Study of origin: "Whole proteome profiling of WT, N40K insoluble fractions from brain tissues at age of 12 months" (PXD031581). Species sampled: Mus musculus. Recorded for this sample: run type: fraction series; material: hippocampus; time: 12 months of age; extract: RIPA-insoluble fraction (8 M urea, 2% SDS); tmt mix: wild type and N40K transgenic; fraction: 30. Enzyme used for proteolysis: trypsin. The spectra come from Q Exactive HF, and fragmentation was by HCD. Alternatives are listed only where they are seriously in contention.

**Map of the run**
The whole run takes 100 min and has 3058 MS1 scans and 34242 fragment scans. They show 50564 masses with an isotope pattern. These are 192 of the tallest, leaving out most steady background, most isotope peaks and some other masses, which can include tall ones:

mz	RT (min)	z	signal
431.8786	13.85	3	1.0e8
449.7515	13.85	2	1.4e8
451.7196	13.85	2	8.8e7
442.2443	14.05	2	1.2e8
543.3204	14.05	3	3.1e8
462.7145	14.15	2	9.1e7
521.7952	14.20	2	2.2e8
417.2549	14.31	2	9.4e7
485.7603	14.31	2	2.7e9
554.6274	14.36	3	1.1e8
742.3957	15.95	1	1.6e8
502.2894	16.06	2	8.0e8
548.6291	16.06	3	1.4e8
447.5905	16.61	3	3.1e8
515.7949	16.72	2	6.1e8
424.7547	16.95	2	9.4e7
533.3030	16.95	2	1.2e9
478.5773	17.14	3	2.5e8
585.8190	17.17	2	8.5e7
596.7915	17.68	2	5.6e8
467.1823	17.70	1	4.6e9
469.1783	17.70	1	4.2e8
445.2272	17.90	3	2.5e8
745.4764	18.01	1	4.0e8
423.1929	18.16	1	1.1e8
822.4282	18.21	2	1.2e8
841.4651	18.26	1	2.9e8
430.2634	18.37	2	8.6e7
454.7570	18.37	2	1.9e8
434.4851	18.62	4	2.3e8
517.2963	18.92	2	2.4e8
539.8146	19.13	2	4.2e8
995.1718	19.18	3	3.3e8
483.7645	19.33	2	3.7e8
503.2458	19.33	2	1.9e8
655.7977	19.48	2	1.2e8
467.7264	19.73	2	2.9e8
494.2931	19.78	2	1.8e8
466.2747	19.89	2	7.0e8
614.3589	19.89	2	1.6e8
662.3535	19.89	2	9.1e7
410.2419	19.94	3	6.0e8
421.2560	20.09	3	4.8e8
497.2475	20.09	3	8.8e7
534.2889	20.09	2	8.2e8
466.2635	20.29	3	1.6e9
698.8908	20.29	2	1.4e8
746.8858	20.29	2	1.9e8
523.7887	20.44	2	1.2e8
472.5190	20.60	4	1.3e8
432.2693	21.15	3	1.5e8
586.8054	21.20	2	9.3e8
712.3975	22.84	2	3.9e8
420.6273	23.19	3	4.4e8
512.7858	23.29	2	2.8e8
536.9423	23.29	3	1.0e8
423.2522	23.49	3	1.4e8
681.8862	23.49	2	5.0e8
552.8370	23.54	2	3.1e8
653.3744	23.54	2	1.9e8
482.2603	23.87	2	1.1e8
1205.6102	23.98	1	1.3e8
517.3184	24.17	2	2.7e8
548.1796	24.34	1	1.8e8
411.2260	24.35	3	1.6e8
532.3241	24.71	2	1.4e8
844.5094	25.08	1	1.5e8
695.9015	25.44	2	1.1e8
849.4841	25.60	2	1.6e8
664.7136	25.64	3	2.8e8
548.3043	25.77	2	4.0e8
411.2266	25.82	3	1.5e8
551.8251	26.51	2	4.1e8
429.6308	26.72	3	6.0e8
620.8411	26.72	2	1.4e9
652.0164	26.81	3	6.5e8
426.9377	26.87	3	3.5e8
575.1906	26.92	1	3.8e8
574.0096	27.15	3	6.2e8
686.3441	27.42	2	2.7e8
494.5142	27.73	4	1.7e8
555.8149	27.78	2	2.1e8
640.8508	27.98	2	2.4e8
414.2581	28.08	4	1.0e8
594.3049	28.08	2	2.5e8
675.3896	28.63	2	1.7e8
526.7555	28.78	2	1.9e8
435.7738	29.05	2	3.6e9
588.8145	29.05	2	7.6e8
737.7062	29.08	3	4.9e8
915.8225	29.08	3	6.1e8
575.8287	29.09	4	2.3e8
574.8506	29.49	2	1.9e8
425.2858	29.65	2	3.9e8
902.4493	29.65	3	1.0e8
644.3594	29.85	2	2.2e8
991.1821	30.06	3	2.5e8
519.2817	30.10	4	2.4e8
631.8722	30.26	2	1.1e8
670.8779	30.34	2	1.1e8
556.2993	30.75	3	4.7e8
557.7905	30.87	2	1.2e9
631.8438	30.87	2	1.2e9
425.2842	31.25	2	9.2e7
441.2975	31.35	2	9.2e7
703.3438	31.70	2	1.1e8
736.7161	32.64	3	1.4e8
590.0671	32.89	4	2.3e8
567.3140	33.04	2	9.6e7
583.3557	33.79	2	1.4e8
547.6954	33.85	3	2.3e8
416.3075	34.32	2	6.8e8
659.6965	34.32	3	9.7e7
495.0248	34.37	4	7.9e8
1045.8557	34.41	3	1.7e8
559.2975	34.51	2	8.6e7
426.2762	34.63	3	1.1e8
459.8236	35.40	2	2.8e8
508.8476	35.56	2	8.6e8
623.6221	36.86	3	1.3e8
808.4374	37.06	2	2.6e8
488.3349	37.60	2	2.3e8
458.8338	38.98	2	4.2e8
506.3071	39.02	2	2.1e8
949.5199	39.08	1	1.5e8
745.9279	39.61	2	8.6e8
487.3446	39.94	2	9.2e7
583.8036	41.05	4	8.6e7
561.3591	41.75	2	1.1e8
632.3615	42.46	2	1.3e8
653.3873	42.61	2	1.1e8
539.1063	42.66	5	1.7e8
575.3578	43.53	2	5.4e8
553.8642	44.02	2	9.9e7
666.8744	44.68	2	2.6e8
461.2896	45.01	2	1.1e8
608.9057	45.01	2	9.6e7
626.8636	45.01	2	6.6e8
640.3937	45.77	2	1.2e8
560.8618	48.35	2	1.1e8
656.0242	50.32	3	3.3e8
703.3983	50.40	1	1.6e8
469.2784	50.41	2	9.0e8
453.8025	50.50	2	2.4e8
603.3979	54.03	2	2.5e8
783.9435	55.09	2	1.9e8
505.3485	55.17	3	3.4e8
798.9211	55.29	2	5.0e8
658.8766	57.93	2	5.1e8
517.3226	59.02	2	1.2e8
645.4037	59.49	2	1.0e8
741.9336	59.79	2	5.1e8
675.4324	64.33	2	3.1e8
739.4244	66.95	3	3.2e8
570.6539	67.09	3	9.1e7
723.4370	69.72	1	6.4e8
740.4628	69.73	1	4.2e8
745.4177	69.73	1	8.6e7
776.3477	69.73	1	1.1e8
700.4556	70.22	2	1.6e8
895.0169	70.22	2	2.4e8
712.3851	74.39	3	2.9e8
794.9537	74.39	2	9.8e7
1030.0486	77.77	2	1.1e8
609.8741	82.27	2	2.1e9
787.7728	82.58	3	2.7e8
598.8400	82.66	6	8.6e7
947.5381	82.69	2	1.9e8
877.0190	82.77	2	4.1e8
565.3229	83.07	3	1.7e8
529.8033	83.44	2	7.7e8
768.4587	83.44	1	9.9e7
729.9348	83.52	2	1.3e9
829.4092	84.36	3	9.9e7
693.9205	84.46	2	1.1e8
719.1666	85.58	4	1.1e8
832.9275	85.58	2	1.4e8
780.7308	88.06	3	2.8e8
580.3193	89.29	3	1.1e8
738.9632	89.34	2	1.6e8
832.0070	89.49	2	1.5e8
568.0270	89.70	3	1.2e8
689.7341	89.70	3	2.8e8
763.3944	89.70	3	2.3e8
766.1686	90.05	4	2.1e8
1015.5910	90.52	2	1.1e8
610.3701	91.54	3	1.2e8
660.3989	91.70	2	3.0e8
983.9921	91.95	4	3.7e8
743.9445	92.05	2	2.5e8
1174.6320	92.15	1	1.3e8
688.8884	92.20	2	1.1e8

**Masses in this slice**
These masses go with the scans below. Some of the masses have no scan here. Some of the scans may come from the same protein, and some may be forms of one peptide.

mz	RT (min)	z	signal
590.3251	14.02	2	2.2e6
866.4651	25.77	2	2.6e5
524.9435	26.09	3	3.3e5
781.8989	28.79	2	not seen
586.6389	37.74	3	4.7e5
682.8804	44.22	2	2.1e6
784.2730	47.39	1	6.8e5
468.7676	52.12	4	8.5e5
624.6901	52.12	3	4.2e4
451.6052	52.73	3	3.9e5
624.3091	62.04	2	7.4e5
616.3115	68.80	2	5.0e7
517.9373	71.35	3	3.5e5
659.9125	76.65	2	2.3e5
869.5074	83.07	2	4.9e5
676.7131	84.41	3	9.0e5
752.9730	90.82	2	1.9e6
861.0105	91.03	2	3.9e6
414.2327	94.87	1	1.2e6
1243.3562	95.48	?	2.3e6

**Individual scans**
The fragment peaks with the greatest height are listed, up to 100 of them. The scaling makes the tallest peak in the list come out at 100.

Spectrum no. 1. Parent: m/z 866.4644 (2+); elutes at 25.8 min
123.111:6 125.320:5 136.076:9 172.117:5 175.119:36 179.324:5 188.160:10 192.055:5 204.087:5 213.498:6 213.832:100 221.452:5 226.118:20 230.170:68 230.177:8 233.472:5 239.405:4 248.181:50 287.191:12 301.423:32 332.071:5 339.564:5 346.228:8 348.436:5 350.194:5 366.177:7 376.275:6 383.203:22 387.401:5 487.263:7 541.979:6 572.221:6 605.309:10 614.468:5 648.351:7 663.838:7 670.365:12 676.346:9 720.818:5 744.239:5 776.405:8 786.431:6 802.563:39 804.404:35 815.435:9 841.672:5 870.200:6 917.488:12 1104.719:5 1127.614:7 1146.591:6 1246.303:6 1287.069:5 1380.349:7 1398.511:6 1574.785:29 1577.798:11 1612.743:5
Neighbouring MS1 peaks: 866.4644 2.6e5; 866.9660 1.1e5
What each peak is:
ion	m/z
intact tag	230.17
y(1)	175.12
b(7)	804.40
y(3)-NH3	383.20
b(1)	287.19
b(8)	917.49
b(5)	605.31
y(7)	815.44
b(6)	676.35
a(2)	346.23
a(7)	776.41
y(4)	487.26
a(6)	648.35
y(10)	1127.61
b(10)	1146.59
Ranked matches:
- [TMT6plex]-GSGSSAQITQVSPQR (very high)

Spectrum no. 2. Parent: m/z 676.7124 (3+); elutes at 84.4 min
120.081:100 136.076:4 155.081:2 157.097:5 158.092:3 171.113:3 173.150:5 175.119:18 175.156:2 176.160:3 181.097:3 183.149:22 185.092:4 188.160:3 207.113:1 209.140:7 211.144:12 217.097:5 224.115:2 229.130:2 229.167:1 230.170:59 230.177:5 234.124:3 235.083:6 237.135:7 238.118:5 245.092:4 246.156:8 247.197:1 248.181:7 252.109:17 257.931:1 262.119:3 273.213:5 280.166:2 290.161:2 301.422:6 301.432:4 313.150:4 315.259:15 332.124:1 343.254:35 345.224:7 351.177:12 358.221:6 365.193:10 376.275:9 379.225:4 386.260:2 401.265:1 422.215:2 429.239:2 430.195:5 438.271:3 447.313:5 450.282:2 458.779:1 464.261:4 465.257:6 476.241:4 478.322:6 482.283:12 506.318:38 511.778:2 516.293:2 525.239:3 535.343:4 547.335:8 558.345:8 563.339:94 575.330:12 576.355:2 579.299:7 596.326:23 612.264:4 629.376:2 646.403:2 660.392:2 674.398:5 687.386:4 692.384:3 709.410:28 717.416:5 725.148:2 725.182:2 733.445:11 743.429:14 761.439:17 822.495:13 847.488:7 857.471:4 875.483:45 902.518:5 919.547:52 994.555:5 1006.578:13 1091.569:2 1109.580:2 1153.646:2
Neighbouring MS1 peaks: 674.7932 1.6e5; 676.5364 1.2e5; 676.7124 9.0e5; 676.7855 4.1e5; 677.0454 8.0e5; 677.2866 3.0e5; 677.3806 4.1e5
What each peak is:
ion	m/z
imm. F	120.08
b(3)	563.34
intact tag	230.17
y(8)	919.55
b(6)	875.48
b(2)	506.32
b(1)	343.25
y(6)	709.41
y(5)	596.33
internal PI-CO	183.15
y(1)	175.12
b(5)	761.44
internal NH	252.11
a(1)	315.26
b(5)-H2O	743.43
y(9)	1006.58
y(7)	822.50
internal PI	211.14
y(4)	482.28
internal NHV	351.18
internal PIINH	575.33
a(5)	733.45
internal INH	365.19
y(2)	246.16
internal HV	237.14
y(5)-NH3	579.30
a(6)	847.49
y(3)	345.22
internal HV-CO	209.14
a(2)	478.32
y(4)-NH3	465.26
y(8)-NH3	902.52
internal PIINHV	674.40
internal SP-CO	157.10
b(6)-H2O	857.47
internal SP	185.09
a(3)	535.34
imm. Y	136.08
internal INHV	464.26
internal PTN	313.15
y(1)-NH3	158.09
internal PIIN	438.27
internal VA	171.11
internal NF-CO	234.12
internal NF	262.12
y(6)-NH3	692.38
y(10)	1153.65
b(8)	1109.58
internal NH-CO	224.12
y(2)-NH3	229.13
b(8)-H2O	1091.57
internal NHVA	422.22
internal GP	155.08
b(4)	660.39
Ranked matches:
- [TMT6plex]-LYGPTNFSPIINHVAR (very high)

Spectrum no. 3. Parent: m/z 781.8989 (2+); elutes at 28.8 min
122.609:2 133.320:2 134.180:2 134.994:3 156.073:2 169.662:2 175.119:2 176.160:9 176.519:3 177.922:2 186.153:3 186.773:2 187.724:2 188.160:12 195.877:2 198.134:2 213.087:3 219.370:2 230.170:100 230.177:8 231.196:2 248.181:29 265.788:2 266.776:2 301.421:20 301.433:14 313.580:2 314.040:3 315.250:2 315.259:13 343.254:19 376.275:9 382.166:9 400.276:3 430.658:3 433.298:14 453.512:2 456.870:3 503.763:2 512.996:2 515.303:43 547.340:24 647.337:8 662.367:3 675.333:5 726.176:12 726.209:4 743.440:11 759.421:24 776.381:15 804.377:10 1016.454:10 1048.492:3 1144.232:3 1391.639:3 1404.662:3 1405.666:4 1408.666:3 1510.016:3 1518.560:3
What each peak is:
ion	m/z
intact tag	230.17
b(3)	515.30
y(3)	547.34
y(5)	759.42
b(1)	343.25
a(5)	776.38
y(2)	433.30
a(1)	315.26
b(5)	804.38
b(7)	1016.45
y(1)	376.28
a(4)	647.34
b(4)	675.33
b(2)	400.28
y(4)	662.37
y(7)	1048.49
Ranked matches:
- [TMT6plex]-LGDC[Carbamidomethyl]EPDNGK[TMT6plex] (very high)

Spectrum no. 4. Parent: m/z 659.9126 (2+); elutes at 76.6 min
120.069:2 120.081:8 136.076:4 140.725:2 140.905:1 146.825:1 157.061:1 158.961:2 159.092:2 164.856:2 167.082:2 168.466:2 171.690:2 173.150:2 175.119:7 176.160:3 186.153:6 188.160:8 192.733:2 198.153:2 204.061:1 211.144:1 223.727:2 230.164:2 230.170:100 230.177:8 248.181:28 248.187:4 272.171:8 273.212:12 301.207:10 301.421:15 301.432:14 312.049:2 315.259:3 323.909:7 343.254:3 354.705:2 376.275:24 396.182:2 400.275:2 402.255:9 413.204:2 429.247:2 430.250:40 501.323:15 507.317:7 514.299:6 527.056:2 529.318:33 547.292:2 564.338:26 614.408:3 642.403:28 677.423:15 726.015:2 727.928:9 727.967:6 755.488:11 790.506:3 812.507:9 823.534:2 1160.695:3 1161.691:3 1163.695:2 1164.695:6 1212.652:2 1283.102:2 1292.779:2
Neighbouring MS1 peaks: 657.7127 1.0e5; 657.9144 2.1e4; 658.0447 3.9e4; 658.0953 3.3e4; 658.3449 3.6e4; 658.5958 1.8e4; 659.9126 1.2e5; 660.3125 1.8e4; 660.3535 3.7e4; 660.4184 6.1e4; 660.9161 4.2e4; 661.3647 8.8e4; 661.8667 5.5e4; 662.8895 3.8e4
What each peak is:
ion	m/z
intact tag	230.17
b(2)	430.25
b(3)	529.32
b(4)	642.40
y(3)	564.34
y(1)	376.28
y(4)	677.42
a(3)	501.32
a(1)	273.21
b(5)	755.49
b(1)	301.21
a(2)	402.26
b(6)	812.51
y(2)	507.32
y(5)	790.51
a(4)	614.41
Ranked matches:
- [TMT6plex]-AEVLLGMK[TMT6plex] (very high)

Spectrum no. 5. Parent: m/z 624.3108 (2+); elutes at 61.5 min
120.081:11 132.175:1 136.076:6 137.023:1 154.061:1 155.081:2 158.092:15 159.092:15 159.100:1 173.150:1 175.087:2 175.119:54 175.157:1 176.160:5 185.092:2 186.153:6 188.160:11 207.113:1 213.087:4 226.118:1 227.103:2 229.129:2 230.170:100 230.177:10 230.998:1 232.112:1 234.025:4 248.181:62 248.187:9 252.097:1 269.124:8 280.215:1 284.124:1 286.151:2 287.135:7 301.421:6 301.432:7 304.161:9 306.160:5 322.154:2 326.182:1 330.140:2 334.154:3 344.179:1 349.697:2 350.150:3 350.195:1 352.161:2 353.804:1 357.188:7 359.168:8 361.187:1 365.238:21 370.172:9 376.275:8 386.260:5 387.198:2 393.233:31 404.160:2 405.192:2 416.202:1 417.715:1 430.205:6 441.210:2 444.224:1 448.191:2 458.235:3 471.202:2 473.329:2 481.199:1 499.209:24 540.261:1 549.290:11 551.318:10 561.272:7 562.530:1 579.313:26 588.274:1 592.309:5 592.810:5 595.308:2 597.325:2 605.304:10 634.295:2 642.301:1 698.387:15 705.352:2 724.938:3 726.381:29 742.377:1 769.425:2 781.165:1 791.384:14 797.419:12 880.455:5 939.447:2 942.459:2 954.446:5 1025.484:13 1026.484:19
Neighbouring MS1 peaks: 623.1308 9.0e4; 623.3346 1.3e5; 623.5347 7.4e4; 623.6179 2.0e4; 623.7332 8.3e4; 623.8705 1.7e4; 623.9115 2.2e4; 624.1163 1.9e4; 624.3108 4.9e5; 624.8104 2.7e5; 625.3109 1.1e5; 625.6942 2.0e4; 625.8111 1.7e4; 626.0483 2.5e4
What each peak is:
ion	m/z
intact tag	230.17
y(1)	175.12
b(1)	393.23
b(3)	726.38
b(2)	579.31
a(1)	365.24
a(3)	698.39
imm. W	159.09
y(1)-NH3	158.09
y(6)-CH4SO	791.38
b(4)	797.42
imm. F	120.08
a(2)	551.32
y(5)-CH4SO	605.30
y(2)	304.16
y(2)-NH3	287.14
imm. Y	136.08
precursor-CH4SO++ 13C	592.81
precursor-CH4SO++	592.31
b(5)-CH4SO	880.46
y(4)-CH4SO	458.24
y(3)-CH4SO	387.20
internal WFA	405.19
y(2)-H2O	286.15
a(4)	769.43
Ranked matches:
- [TMT6plex]-YWFAM[Oxidation]ER (very high)

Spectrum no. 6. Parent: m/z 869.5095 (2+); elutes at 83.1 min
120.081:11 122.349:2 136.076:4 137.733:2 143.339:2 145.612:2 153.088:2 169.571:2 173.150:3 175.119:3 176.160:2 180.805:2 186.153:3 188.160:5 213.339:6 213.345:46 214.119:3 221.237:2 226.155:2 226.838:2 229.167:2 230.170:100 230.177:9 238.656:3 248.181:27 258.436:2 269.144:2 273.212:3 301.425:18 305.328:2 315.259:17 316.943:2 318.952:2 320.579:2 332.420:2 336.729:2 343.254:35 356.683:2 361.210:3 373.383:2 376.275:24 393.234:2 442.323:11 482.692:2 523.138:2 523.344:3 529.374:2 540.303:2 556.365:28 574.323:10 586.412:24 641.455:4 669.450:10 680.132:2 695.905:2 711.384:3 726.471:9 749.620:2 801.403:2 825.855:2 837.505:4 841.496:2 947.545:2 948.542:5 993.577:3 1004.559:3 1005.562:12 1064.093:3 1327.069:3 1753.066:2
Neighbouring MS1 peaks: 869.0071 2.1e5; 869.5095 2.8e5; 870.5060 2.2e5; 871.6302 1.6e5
What each peak is:
ion	m/z
intact tag	230.17
b(1)	343.25
b(3)	556.37
y(3)	586.41
y(1)	376.28
a(1)	315.26
b(7) 13C	1005.56
b(2)	442.32
b(4)	669.45
y(5)-CH4SO	726.47
b(6) 13C	948.54
imm. Y	136.08
a(4)	641.46
b(7)	1004.56
b(6)	947.55
y(6)-CH4SO	841.50
Ranked matches:
- [TMT6plex]-LVNIYDGM[Oxidation]PLK[TMT6plex] as its M+1 isotope (very high)

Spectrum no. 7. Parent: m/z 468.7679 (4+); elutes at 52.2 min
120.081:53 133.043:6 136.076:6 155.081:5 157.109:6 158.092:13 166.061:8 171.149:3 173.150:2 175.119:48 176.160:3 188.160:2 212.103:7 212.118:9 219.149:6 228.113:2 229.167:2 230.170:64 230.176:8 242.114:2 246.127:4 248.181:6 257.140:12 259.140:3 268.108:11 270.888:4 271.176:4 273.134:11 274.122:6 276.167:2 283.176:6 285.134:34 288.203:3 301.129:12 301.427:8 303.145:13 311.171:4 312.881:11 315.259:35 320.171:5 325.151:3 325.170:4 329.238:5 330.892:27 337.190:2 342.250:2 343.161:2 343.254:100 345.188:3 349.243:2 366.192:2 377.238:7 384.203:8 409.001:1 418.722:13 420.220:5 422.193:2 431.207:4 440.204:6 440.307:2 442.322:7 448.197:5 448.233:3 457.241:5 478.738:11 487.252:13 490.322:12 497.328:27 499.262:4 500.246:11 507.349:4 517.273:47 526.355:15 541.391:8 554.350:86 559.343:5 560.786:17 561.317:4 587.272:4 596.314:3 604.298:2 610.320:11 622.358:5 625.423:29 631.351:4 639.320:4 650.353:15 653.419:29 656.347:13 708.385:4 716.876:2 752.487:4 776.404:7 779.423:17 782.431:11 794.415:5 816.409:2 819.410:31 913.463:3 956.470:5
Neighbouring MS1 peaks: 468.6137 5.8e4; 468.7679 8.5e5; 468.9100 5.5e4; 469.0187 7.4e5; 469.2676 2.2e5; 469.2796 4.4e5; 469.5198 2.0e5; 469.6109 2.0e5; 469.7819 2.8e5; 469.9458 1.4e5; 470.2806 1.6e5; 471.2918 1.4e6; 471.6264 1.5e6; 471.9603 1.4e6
What each peak is:
ion	m/z
b(1)	343.25
b(4)	554.35
intact tag	230.17
imm. F	120.08
y(1)	175.12
y(5)	517.27
a(1)	315.26
internal FH	285.13
y(7)-NH3	819.41
a(5)	625.42
b(5)	653.42
b(3)	497.33
y(9)++	560.79
a(4)	526.36
y(1)-NH3	158.09
y(7)++	418.72
y(6)-NH3	656.35
y(8)++	487.25
internal FH-CO	257.14
internal HY	301.13
y(8)-NH3++	478.74
y(5)-NH3	500.25
internal HY-CO	273.13
y(10)++	610.32
internal VFH	384.20
internal PGG	212.10
y(1)-H2O	157.11
imm. Y	136.08
y(8)-NH3	956.47
y(4)	420.22
internal FHY	448.20
internal YR	320.17
internal PG	155.08
b(6)	752.49
internal PGGV	311.17
y(8)+++	325.17
y(5)-H2O	499.26
y(5)++	259.14
y(3)-H2O	345.19
internal PGST	343.16
internal PGS	242.11
y(13)++	716.88
y(6)++	337.19
internal FHYR	604.30
y(2)	276.17
b(2)	440.31
Ranked matches:
- [TMT6plex]-LPGGVVFHYRPGSTR (very high)

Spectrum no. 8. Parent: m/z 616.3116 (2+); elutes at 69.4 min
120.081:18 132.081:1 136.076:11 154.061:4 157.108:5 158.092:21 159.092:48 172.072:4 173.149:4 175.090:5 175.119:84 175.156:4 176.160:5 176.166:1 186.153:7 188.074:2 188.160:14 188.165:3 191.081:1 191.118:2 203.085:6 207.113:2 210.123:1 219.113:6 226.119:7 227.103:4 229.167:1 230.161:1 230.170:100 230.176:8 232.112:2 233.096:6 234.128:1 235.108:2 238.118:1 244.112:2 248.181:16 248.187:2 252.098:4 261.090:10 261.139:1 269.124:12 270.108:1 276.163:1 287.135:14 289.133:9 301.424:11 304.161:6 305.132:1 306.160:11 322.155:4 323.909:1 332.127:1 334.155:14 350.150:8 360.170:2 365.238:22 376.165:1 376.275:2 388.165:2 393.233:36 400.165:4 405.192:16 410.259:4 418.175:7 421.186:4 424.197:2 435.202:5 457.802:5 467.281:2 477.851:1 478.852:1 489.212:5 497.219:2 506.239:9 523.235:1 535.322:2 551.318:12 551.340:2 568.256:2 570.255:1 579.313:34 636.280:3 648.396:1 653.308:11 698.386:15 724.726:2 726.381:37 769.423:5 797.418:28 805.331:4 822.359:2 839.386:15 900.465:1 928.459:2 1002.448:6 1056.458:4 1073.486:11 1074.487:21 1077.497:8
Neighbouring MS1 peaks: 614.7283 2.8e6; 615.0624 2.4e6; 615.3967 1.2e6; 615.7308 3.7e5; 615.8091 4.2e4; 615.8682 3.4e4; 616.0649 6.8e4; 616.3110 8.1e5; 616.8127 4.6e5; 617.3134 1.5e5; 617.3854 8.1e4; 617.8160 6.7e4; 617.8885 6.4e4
Relative to scan 5, this peptide measures about 16.00 Da lighter. The peaks in common include that scan's b(1), b(2), b(3), b(4), y(1) and y(2).
What each peak is:
ion	m/z
intact tag	230.17
y(1)	175.12
imm. W	159.09
b(3)	726.38
b(1)	393.23
b(2)	579.31
b(4)	797.42
a(1)	365.24
y(1)-NH3	158.09
imm. F	120.08
internal WFA	405.19
y(6)	839.39
a(3)	698.39
internal WF	334.16
y(2)-NH3	287.14
a(2)	551.32
y(5)	653.31
imm. Y	136.08
internal WF-CO	306.16
internal ME	261.09
y(4)	506.24
y(3)-NH3	418.18
internal ME-CO	233.10
internal FA	219.11
y(2)	304.16
internal AM	203.09
y(4)-NH3	489.21
internal AM-CO	175.09
a(4)	769.42
y(1)-H2O	157.11
y(3)	435.20
y(5)-NH3	636.28
b(5)	928.46
internal FA-CO	191.12
y(6)-NH3	822.36
a(5)	900.47
internal AME	332.13
Ranked matches:
- [TMT6plex]-YWFAMER (very high)

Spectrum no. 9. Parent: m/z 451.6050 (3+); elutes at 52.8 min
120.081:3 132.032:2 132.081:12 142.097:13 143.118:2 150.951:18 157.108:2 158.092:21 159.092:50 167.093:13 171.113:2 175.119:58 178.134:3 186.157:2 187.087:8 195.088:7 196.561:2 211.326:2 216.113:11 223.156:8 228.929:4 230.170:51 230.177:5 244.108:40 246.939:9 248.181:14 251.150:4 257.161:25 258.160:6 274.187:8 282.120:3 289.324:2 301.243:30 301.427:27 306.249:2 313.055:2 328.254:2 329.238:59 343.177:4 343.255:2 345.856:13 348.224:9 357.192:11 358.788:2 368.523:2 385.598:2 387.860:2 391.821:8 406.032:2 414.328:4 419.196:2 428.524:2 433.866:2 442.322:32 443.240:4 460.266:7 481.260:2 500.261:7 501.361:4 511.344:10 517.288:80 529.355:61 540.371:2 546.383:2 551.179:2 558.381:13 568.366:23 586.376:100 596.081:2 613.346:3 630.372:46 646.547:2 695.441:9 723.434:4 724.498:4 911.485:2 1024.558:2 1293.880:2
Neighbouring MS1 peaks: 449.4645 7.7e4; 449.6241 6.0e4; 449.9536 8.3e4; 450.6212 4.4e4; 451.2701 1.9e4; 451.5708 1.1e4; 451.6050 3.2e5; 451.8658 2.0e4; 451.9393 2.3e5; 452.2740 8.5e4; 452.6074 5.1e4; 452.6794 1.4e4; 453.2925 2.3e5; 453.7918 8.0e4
What each peak is:
ion	m/z
b(4)	586.38
y(4)	517.29
b(3)	529.36
b(1)	329.24
y(1)	175.12
intact tag	230.17
imm. W	159.09
y(5)	630.37
internal GW	244.11
b(2)	442.32
a(1)	301.24
y(2)-NH3	257.16
b(4)-H2O	568.37
y(1)-NH3	158.09
internal GH-CO	167.09
a(4)	558.38
internal GW-CO	216.11
internal LGW	357.19
b(3)-H2O	511.34
a(5)	695.44
y(2)	274.19
internal HL-CO	223.16
y(3)	460.27
y(4)-NH3	500.26
internal GH	195.09
internal GWV	343.18
b(5)	723.43
a(2)	414.33
y(3)-NH3	443.24
a(3)	501.36
internal HL	251.15
internal SGH	282.12
y(5)-NH3	613.35
internal LG-CO	143.12
internal LG	171.11
y(1)-H2O	157.11
y(8)	911.49
Ranked matches:
- [TMT6plex]-VISGHLGWVR (very high)

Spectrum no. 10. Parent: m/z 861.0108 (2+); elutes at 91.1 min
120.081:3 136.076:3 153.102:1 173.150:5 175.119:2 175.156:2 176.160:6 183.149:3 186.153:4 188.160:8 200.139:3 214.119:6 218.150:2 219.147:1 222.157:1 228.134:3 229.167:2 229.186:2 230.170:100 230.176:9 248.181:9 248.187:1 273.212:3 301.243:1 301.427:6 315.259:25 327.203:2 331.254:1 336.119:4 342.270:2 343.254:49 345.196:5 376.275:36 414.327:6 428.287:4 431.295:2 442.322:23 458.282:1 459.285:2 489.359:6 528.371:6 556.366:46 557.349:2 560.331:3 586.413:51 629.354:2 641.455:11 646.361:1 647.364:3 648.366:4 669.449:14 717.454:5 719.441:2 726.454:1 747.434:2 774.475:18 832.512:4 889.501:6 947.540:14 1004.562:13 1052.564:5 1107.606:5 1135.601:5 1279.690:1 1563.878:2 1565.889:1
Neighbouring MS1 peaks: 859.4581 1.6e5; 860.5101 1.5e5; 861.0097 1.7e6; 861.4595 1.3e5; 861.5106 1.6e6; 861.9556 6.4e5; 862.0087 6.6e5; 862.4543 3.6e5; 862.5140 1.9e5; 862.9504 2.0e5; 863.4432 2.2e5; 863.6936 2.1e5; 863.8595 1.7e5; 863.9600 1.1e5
What each peak is:
ion	m/z
intact tag	230.17
y(3)	586.41
b(1)	343.25
b(3)	556.37
y(1)	376.28
a(1)	315.26
b(2)	442.32
y(5)	774.48
b(6)	947.54
b(4)	669.45
b(7)	1004.56
a(4)	641.46
y(2)	489.36
a(3)	528.37
internal VN	214.12
a(2)	414.33
y(6)	889.50
a(8)	1107.61
y(7)	1052.56
y(4)	717.45
b(8)	1135.60
internal YDG	336.12
b(5)	832.51
imm. Y	136.08
internal NI	228.13
internal NI-CO	200.14
internal VNI	327.20
y(9)	1279.69
Ranked matches:
- [TMT6plex]-LVNIYDGMPLK[TMT6plex] (very high)

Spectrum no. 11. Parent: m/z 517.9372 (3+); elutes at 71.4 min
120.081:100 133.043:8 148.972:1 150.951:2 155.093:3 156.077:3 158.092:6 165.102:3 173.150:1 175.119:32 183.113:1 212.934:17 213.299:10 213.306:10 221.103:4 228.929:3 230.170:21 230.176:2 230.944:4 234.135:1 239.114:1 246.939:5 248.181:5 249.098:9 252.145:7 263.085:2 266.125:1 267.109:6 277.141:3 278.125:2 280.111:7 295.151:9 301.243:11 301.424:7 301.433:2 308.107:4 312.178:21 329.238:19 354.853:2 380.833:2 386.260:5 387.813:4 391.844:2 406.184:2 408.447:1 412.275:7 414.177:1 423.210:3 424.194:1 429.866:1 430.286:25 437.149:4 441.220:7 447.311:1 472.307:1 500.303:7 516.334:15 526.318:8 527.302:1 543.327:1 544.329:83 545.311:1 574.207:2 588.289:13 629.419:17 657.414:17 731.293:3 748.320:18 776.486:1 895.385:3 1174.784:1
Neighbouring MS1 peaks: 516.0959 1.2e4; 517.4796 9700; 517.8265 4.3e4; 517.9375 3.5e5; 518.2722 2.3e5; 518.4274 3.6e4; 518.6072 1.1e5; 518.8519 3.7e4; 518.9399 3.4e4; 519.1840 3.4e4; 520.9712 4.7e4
What each peak is:
ion	m/z
imm. F	120.08
b(3)	544.33
y(1)	175.12
b(2)	430.29
intact tag	230.17
y(2)	312.18
b(1)	329.24
y(5)	748.32
a(4)	629.42
b(4)	657.41
a(3)	516.33
y(4)	588.29
a(1)	301.24
y(2)-NH3	295.15
internal EH-H2O	249.10
imm. C(cam)	133.04
b(3)-H2O	526.32
b(2)-H2O	412.28
internal FC[Carbamidomethyl]-CO	280.11
y(3)	441.22
y(1)-NH3	158.09
internal EH	267.11
internal C[Carbamidomethyl]FE	437.15
internal FC[Carbamidomethyl]	308.11
y(3)-H2O	423.21
y(5)-NH3	731.29
y(6)	895.39
internal C[Carbamidomethyl]FEH	574.21
y(3)-NH3	424.19
internal FEH	414.18
b(3)-NH3	527.30
internal EH-CO	239.11
Ranked matches:
- [TMT6plex]-VTNLFC[Carbamidomethyl]FEHR (very high)

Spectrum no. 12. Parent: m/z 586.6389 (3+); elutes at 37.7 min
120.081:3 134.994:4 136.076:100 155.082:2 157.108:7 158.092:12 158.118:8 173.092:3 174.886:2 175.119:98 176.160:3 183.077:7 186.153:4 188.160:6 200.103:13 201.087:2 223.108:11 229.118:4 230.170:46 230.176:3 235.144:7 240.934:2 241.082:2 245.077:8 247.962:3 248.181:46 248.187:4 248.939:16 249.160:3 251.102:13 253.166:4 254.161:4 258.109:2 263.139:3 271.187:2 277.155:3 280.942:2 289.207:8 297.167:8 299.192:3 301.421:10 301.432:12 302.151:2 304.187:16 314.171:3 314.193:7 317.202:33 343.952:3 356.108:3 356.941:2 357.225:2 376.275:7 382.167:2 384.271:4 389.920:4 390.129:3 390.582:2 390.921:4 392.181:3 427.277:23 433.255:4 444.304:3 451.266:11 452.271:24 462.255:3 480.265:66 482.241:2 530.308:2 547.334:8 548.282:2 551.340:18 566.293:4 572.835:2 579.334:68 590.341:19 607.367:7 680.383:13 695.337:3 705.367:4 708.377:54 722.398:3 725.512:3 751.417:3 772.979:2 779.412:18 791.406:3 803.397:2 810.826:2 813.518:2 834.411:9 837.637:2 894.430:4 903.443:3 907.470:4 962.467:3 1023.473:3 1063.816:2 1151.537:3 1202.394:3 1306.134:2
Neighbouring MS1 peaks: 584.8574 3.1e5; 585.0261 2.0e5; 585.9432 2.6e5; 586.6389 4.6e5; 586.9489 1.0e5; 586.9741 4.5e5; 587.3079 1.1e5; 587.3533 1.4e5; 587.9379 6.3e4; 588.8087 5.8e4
What each peak is:
ion	m/z
imm. Y	136.08
y(1)	175.12
b(3)	579.33
b(2)	480.27
b(4)	708.38
intact tag	230.17
b(1)	317.20
a(2)	452.27
y(3)-NH3	427.28
y(4)-NH3	590.34
a(3)	551.34
b(5)	779.41
y(4)++	304.19
a(4)	680.38
internal AQ	200.10
y(1)-NH3	158.09
y(6)-NH3	834.41
a(1)	289.21
internal ED	245.08
y(2)-NH3	314.19
internal EA-H2O	183.08
internal YV-CO	235.14
y(4)	607.37
y(1)-H2O	157.11
b(6)	907.47
internal YLR	433.26
internal VE	229.12
y(5)-NH3	705.37
internal YL-CO	249.16
b(8)	1151.54
internal YVE	392.18
y(7)-NH3	962.47
internal YL	277.16
b(2)-H2O	462.26
y(3)	444.30
y(5)	722.40
internal EA-CO	173.09
internal YV	263.14
a(5)	751.42
internal EA	201.09
internal QE	258.11
internal DYLR	548.28
Ranked matches:
- [TMT6plex]-SYVEAQEDYLRR (very high)

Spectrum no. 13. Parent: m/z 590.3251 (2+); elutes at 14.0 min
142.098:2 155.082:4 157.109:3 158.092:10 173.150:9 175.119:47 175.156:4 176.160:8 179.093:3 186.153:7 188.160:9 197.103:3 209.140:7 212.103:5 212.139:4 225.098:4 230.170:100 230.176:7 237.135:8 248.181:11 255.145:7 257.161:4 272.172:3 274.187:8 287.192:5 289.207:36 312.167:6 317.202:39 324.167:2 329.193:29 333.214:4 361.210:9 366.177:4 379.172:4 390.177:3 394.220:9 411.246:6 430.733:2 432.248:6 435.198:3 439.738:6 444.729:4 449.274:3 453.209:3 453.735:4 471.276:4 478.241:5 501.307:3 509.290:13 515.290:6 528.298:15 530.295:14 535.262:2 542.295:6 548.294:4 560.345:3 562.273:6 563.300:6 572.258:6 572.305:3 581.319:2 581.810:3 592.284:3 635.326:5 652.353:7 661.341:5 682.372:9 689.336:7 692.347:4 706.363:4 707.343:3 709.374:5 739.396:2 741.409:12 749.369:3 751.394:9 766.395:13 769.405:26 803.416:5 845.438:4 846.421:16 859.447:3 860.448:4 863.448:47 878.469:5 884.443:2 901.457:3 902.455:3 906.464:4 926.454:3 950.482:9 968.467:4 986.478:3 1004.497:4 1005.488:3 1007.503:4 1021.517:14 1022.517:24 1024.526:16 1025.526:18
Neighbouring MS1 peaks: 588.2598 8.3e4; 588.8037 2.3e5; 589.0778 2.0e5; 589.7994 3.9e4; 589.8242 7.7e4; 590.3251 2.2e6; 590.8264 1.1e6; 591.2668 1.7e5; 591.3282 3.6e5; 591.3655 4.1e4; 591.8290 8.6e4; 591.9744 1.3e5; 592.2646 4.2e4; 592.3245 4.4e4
What each peak is:
ion	m/z
intact tag	230.17
y(1)	175.12
y(9)	863.45
b(1)	317.20
a(1)	289.21
b(7)	769.41
y(9)-NH3	846.42
b(4)	528.30
y(8)	766.40
a(7)	741.41
y(1)-NH3	158.09
y(3)-NH3	394.22
b(7)-H2O	751.39
b(6)	682.37
y(2)	274.19
y(6)	652.35
y(3)	411.25
y(6)-NH3	635.33
a(8)	878.47
internal PGSHV	478.24
y(7)	709.37
internal PGG	212.10
internal PGSH	379.17
b(8)++	453.74
y(9)-H2O	845.44
b(8)	906.46
b(3)	471.28
y(7)-NH3	692.35
b(8)-H2O++	444.73
internal PGGPG	366.18
y(2)-NH3	257.16
internal PGGPGS	453.21
y(1)-H2O	157.11
y(8)-NH3	749.37
precursor-NH3++	581.81
precursor-H2O++	581.32
internal SHV	324.17
Ranked matches:
- [TMT6plex]-SPGGPGSHVR (very high)

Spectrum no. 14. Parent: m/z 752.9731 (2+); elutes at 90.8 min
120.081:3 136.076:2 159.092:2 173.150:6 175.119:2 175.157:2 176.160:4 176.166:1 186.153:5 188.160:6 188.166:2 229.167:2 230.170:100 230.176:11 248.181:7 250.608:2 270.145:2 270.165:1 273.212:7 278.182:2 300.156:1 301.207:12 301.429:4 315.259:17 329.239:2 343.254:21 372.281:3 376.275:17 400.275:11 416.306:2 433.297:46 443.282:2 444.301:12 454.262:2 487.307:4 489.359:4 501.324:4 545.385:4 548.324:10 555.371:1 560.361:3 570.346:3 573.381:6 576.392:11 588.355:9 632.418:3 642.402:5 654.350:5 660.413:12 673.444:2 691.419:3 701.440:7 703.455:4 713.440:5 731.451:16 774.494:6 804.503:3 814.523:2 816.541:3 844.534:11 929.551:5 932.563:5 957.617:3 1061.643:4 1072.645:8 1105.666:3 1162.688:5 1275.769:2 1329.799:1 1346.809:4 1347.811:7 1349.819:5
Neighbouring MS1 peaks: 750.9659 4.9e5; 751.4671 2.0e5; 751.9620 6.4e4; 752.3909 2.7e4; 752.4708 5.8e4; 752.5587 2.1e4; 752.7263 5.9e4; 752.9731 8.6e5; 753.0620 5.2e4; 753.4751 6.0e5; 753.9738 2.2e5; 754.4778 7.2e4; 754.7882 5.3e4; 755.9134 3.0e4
What each peak is:
ion	m/z
intact tag	230.17
y(1)	376.28
b(1)	301.21
y(3)	576.39
b(2)	400.28
b(4)	588.36
a(1)	273.21
b(5)	701.44
b(7)	929.55
y(2)	489.36
b(3)	487.31
y(5)	804.50
a(2)	372.28
y(4)	691.42
b(4)-H2O	570.35
y(8)	1105.67
a(4)	560.36
b(6)	814.52
a(5)	673.44
Ranked matches:
- [TMT6plex]-AVSTLIDSLK[TMT6plex] (very high)

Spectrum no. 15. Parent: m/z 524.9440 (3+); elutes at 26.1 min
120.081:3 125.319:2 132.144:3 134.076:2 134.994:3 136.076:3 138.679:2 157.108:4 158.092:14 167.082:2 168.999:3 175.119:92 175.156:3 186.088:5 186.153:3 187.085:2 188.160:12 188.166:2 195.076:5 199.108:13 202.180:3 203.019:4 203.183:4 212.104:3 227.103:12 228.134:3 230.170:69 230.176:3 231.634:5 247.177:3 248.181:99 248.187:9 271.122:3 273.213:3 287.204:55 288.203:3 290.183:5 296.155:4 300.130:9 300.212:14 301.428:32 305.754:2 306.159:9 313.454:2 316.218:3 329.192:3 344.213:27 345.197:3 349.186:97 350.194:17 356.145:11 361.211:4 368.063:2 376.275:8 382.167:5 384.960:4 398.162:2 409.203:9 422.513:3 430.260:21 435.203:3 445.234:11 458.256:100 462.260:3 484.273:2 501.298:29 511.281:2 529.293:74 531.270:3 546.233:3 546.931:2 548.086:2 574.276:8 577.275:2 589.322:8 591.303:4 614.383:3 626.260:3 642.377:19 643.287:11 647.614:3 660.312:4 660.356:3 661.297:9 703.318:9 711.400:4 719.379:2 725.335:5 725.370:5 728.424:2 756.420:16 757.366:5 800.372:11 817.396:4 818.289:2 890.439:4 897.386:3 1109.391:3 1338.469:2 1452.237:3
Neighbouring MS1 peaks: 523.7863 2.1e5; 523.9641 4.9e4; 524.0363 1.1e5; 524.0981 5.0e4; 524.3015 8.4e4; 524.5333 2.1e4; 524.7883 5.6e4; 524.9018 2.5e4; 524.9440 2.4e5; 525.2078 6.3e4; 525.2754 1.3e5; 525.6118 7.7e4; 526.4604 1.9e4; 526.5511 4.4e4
What each peak is:
ion	m/z
b(2)	458.26
y(1)	175.12
b(3)	529.29
intact tag	230.17
a(3)	501.30
b(1)	344.21
a(2)	430.26
b(4)	642.38
b(5)	756.42
y(1)-NH3	158.09
internal PE-CO	199.11
internal PE	227.10
y(3)-NH3	445.23
internal PEEMR	643.29
internal PEE	356.15
y(6)-NH3	800.37
y(5)-NH3	703.32
y(6)++	409.20
y(4)-NH3	574.28
y(3)++	231.63
internal NA	186.09
y(6)	817.40
y(4)	591.30
y(4)++	296.16
y(1)-H2O	157.11
internal EEMR	546.23
internal LN	228.13
a(1)	316.22
a(4)	614.38
internal NP	212.10
y(3)	462.26
b(3)-H2O	511.28
a(5)	728.42
Ranked matches:
- [TMT6plex]-NNALNPEEMRR (very high)

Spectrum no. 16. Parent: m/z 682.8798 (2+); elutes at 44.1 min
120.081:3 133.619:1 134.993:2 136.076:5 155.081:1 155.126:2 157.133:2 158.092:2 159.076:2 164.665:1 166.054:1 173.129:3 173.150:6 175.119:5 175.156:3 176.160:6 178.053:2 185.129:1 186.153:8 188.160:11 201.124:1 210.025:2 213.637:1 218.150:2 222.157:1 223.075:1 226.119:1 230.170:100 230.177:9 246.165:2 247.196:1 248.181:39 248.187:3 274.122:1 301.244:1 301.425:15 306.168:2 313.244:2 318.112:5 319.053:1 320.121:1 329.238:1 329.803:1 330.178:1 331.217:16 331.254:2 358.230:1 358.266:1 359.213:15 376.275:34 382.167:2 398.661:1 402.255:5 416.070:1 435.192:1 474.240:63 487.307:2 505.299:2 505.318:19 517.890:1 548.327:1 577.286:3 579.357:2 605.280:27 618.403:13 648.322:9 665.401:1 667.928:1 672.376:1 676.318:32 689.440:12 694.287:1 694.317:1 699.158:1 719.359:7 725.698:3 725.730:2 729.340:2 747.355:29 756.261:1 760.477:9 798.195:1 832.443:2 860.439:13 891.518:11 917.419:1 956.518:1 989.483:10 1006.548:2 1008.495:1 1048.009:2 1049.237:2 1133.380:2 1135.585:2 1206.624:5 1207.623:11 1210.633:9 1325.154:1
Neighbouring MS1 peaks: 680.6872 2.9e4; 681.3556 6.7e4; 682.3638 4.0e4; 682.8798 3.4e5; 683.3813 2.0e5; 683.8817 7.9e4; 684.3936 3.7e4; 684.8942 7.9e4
What each peak is:
ion	m/z
intact tag	230.17
b(2)	474.24
y(1)	376.28
b(4)	676.32
b(5)	747.36
b(3)	605.28
y(2)	505.32
a(1)	331.22
b(1)	359.21
y(3)	618.40
b(6)	860.44
y(4)	689.44
y(6)	891.52
b(7)	989.48
a(4)	648.32
y(5)	760.48
a(5)	719.36
internal DMA	318.11
a(3)	577.29
y(2)-H2O	487.31
y(7)	1006.55
a(6)	832.44
b(5)-H2O	729.34
internal AL-CO	157.13
internal MAA	274.12
internal AL	185.13
y(1)-H2O	358.27
Ranked matches:
- [TMT6plex]-EDMAALEK[TMT6plex] (very high)

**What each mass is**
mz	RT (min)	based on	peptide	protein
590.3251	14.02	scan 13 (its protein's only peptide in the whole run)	[TMT6plex]-SPGGPGSHVR	Trim3 (rests on one peptide)
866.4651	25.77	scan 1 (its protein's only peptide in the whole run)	[TMT6plex]-GSGSSAQITQVSPQR	Itgb3 (rests on one peptide)
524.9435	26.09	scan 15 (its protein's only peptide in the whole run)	[TMT6plex]-NNALNPEEMRR	Kpna6 (rests on one peptide)
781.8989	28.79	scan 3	[TMT6plex]-LGDC[Carbamidomethyl]EPDNGK[TMT6plex]	Thsd7a
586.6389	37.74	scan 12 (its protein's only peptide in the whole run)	[TMT6plex]-SYVEAQEDYLRR	Ncor2 (rests on one peptide)
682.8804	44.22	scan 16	[TMT6plex]-EDMAALEK[TMT6plex]	Tuba1a (or a close relative)
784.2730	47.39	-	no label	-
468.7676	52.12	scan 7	[TMT6plex]-LPGGVVFHYRPGSTR	Acan
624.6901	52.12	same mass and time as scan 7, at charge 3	[TMT6plex]-LPGGVVFHYRPGSTR	Acan
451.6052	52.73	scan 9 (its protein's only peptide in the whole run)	[TMT6plex]-VISGHLGWVR	Plrg1 (rests on one peptide)
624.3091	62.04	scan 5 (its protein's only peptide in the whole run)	[TMT6plex]-YWFAM[Oxidation]ER	Atp6ap1 (rests on one peptide)
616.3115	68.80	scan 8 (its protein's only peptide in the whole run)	[TMT6plex]-YWFAMER	Atp6ap1 (rests on one peptide)
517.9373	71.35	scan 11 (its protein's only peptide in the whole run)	[TMT6plex]-VTNLFC[Carbamidomethyl]FEHR	Zfpl1 (rests on one peptide)
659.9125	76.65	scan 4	[TMT6plex]-AEVLLGMK[TMT6plex]	Thsd7a
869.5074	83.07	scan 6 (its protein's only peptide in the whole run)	[TMT6plex]-LVNIYDGM[Oxidation]PLK[TMT6plex] as its M+1 isotope	Extl2 (rests on one peptide)
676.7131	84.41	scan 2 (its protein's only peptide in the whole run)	[TMT6plex]-LYGPTNFSPIINHVAR	Cpne3 (rests on one peptide)
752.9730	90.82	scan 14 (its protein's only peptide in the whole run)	[TMT6plex]-AVSTLIDSLK[TMT6plex]	Mon2 (rests on one peptide)
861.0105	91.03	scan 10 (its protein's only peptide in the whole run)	[TMT6plex]-LVNIYDGMPLK[TMT6plex]	Extl2 (rests on one peptide)
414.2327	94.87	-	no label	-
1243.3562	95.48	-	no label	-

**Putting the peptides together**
- Scans 3 and 4: 2 peptides of Thrombospondin type-1 domain-containing protein 7A (Thsd7a, Q69ZU6). These scans cover residues 570-579 and 968-975 of its 1645 residues.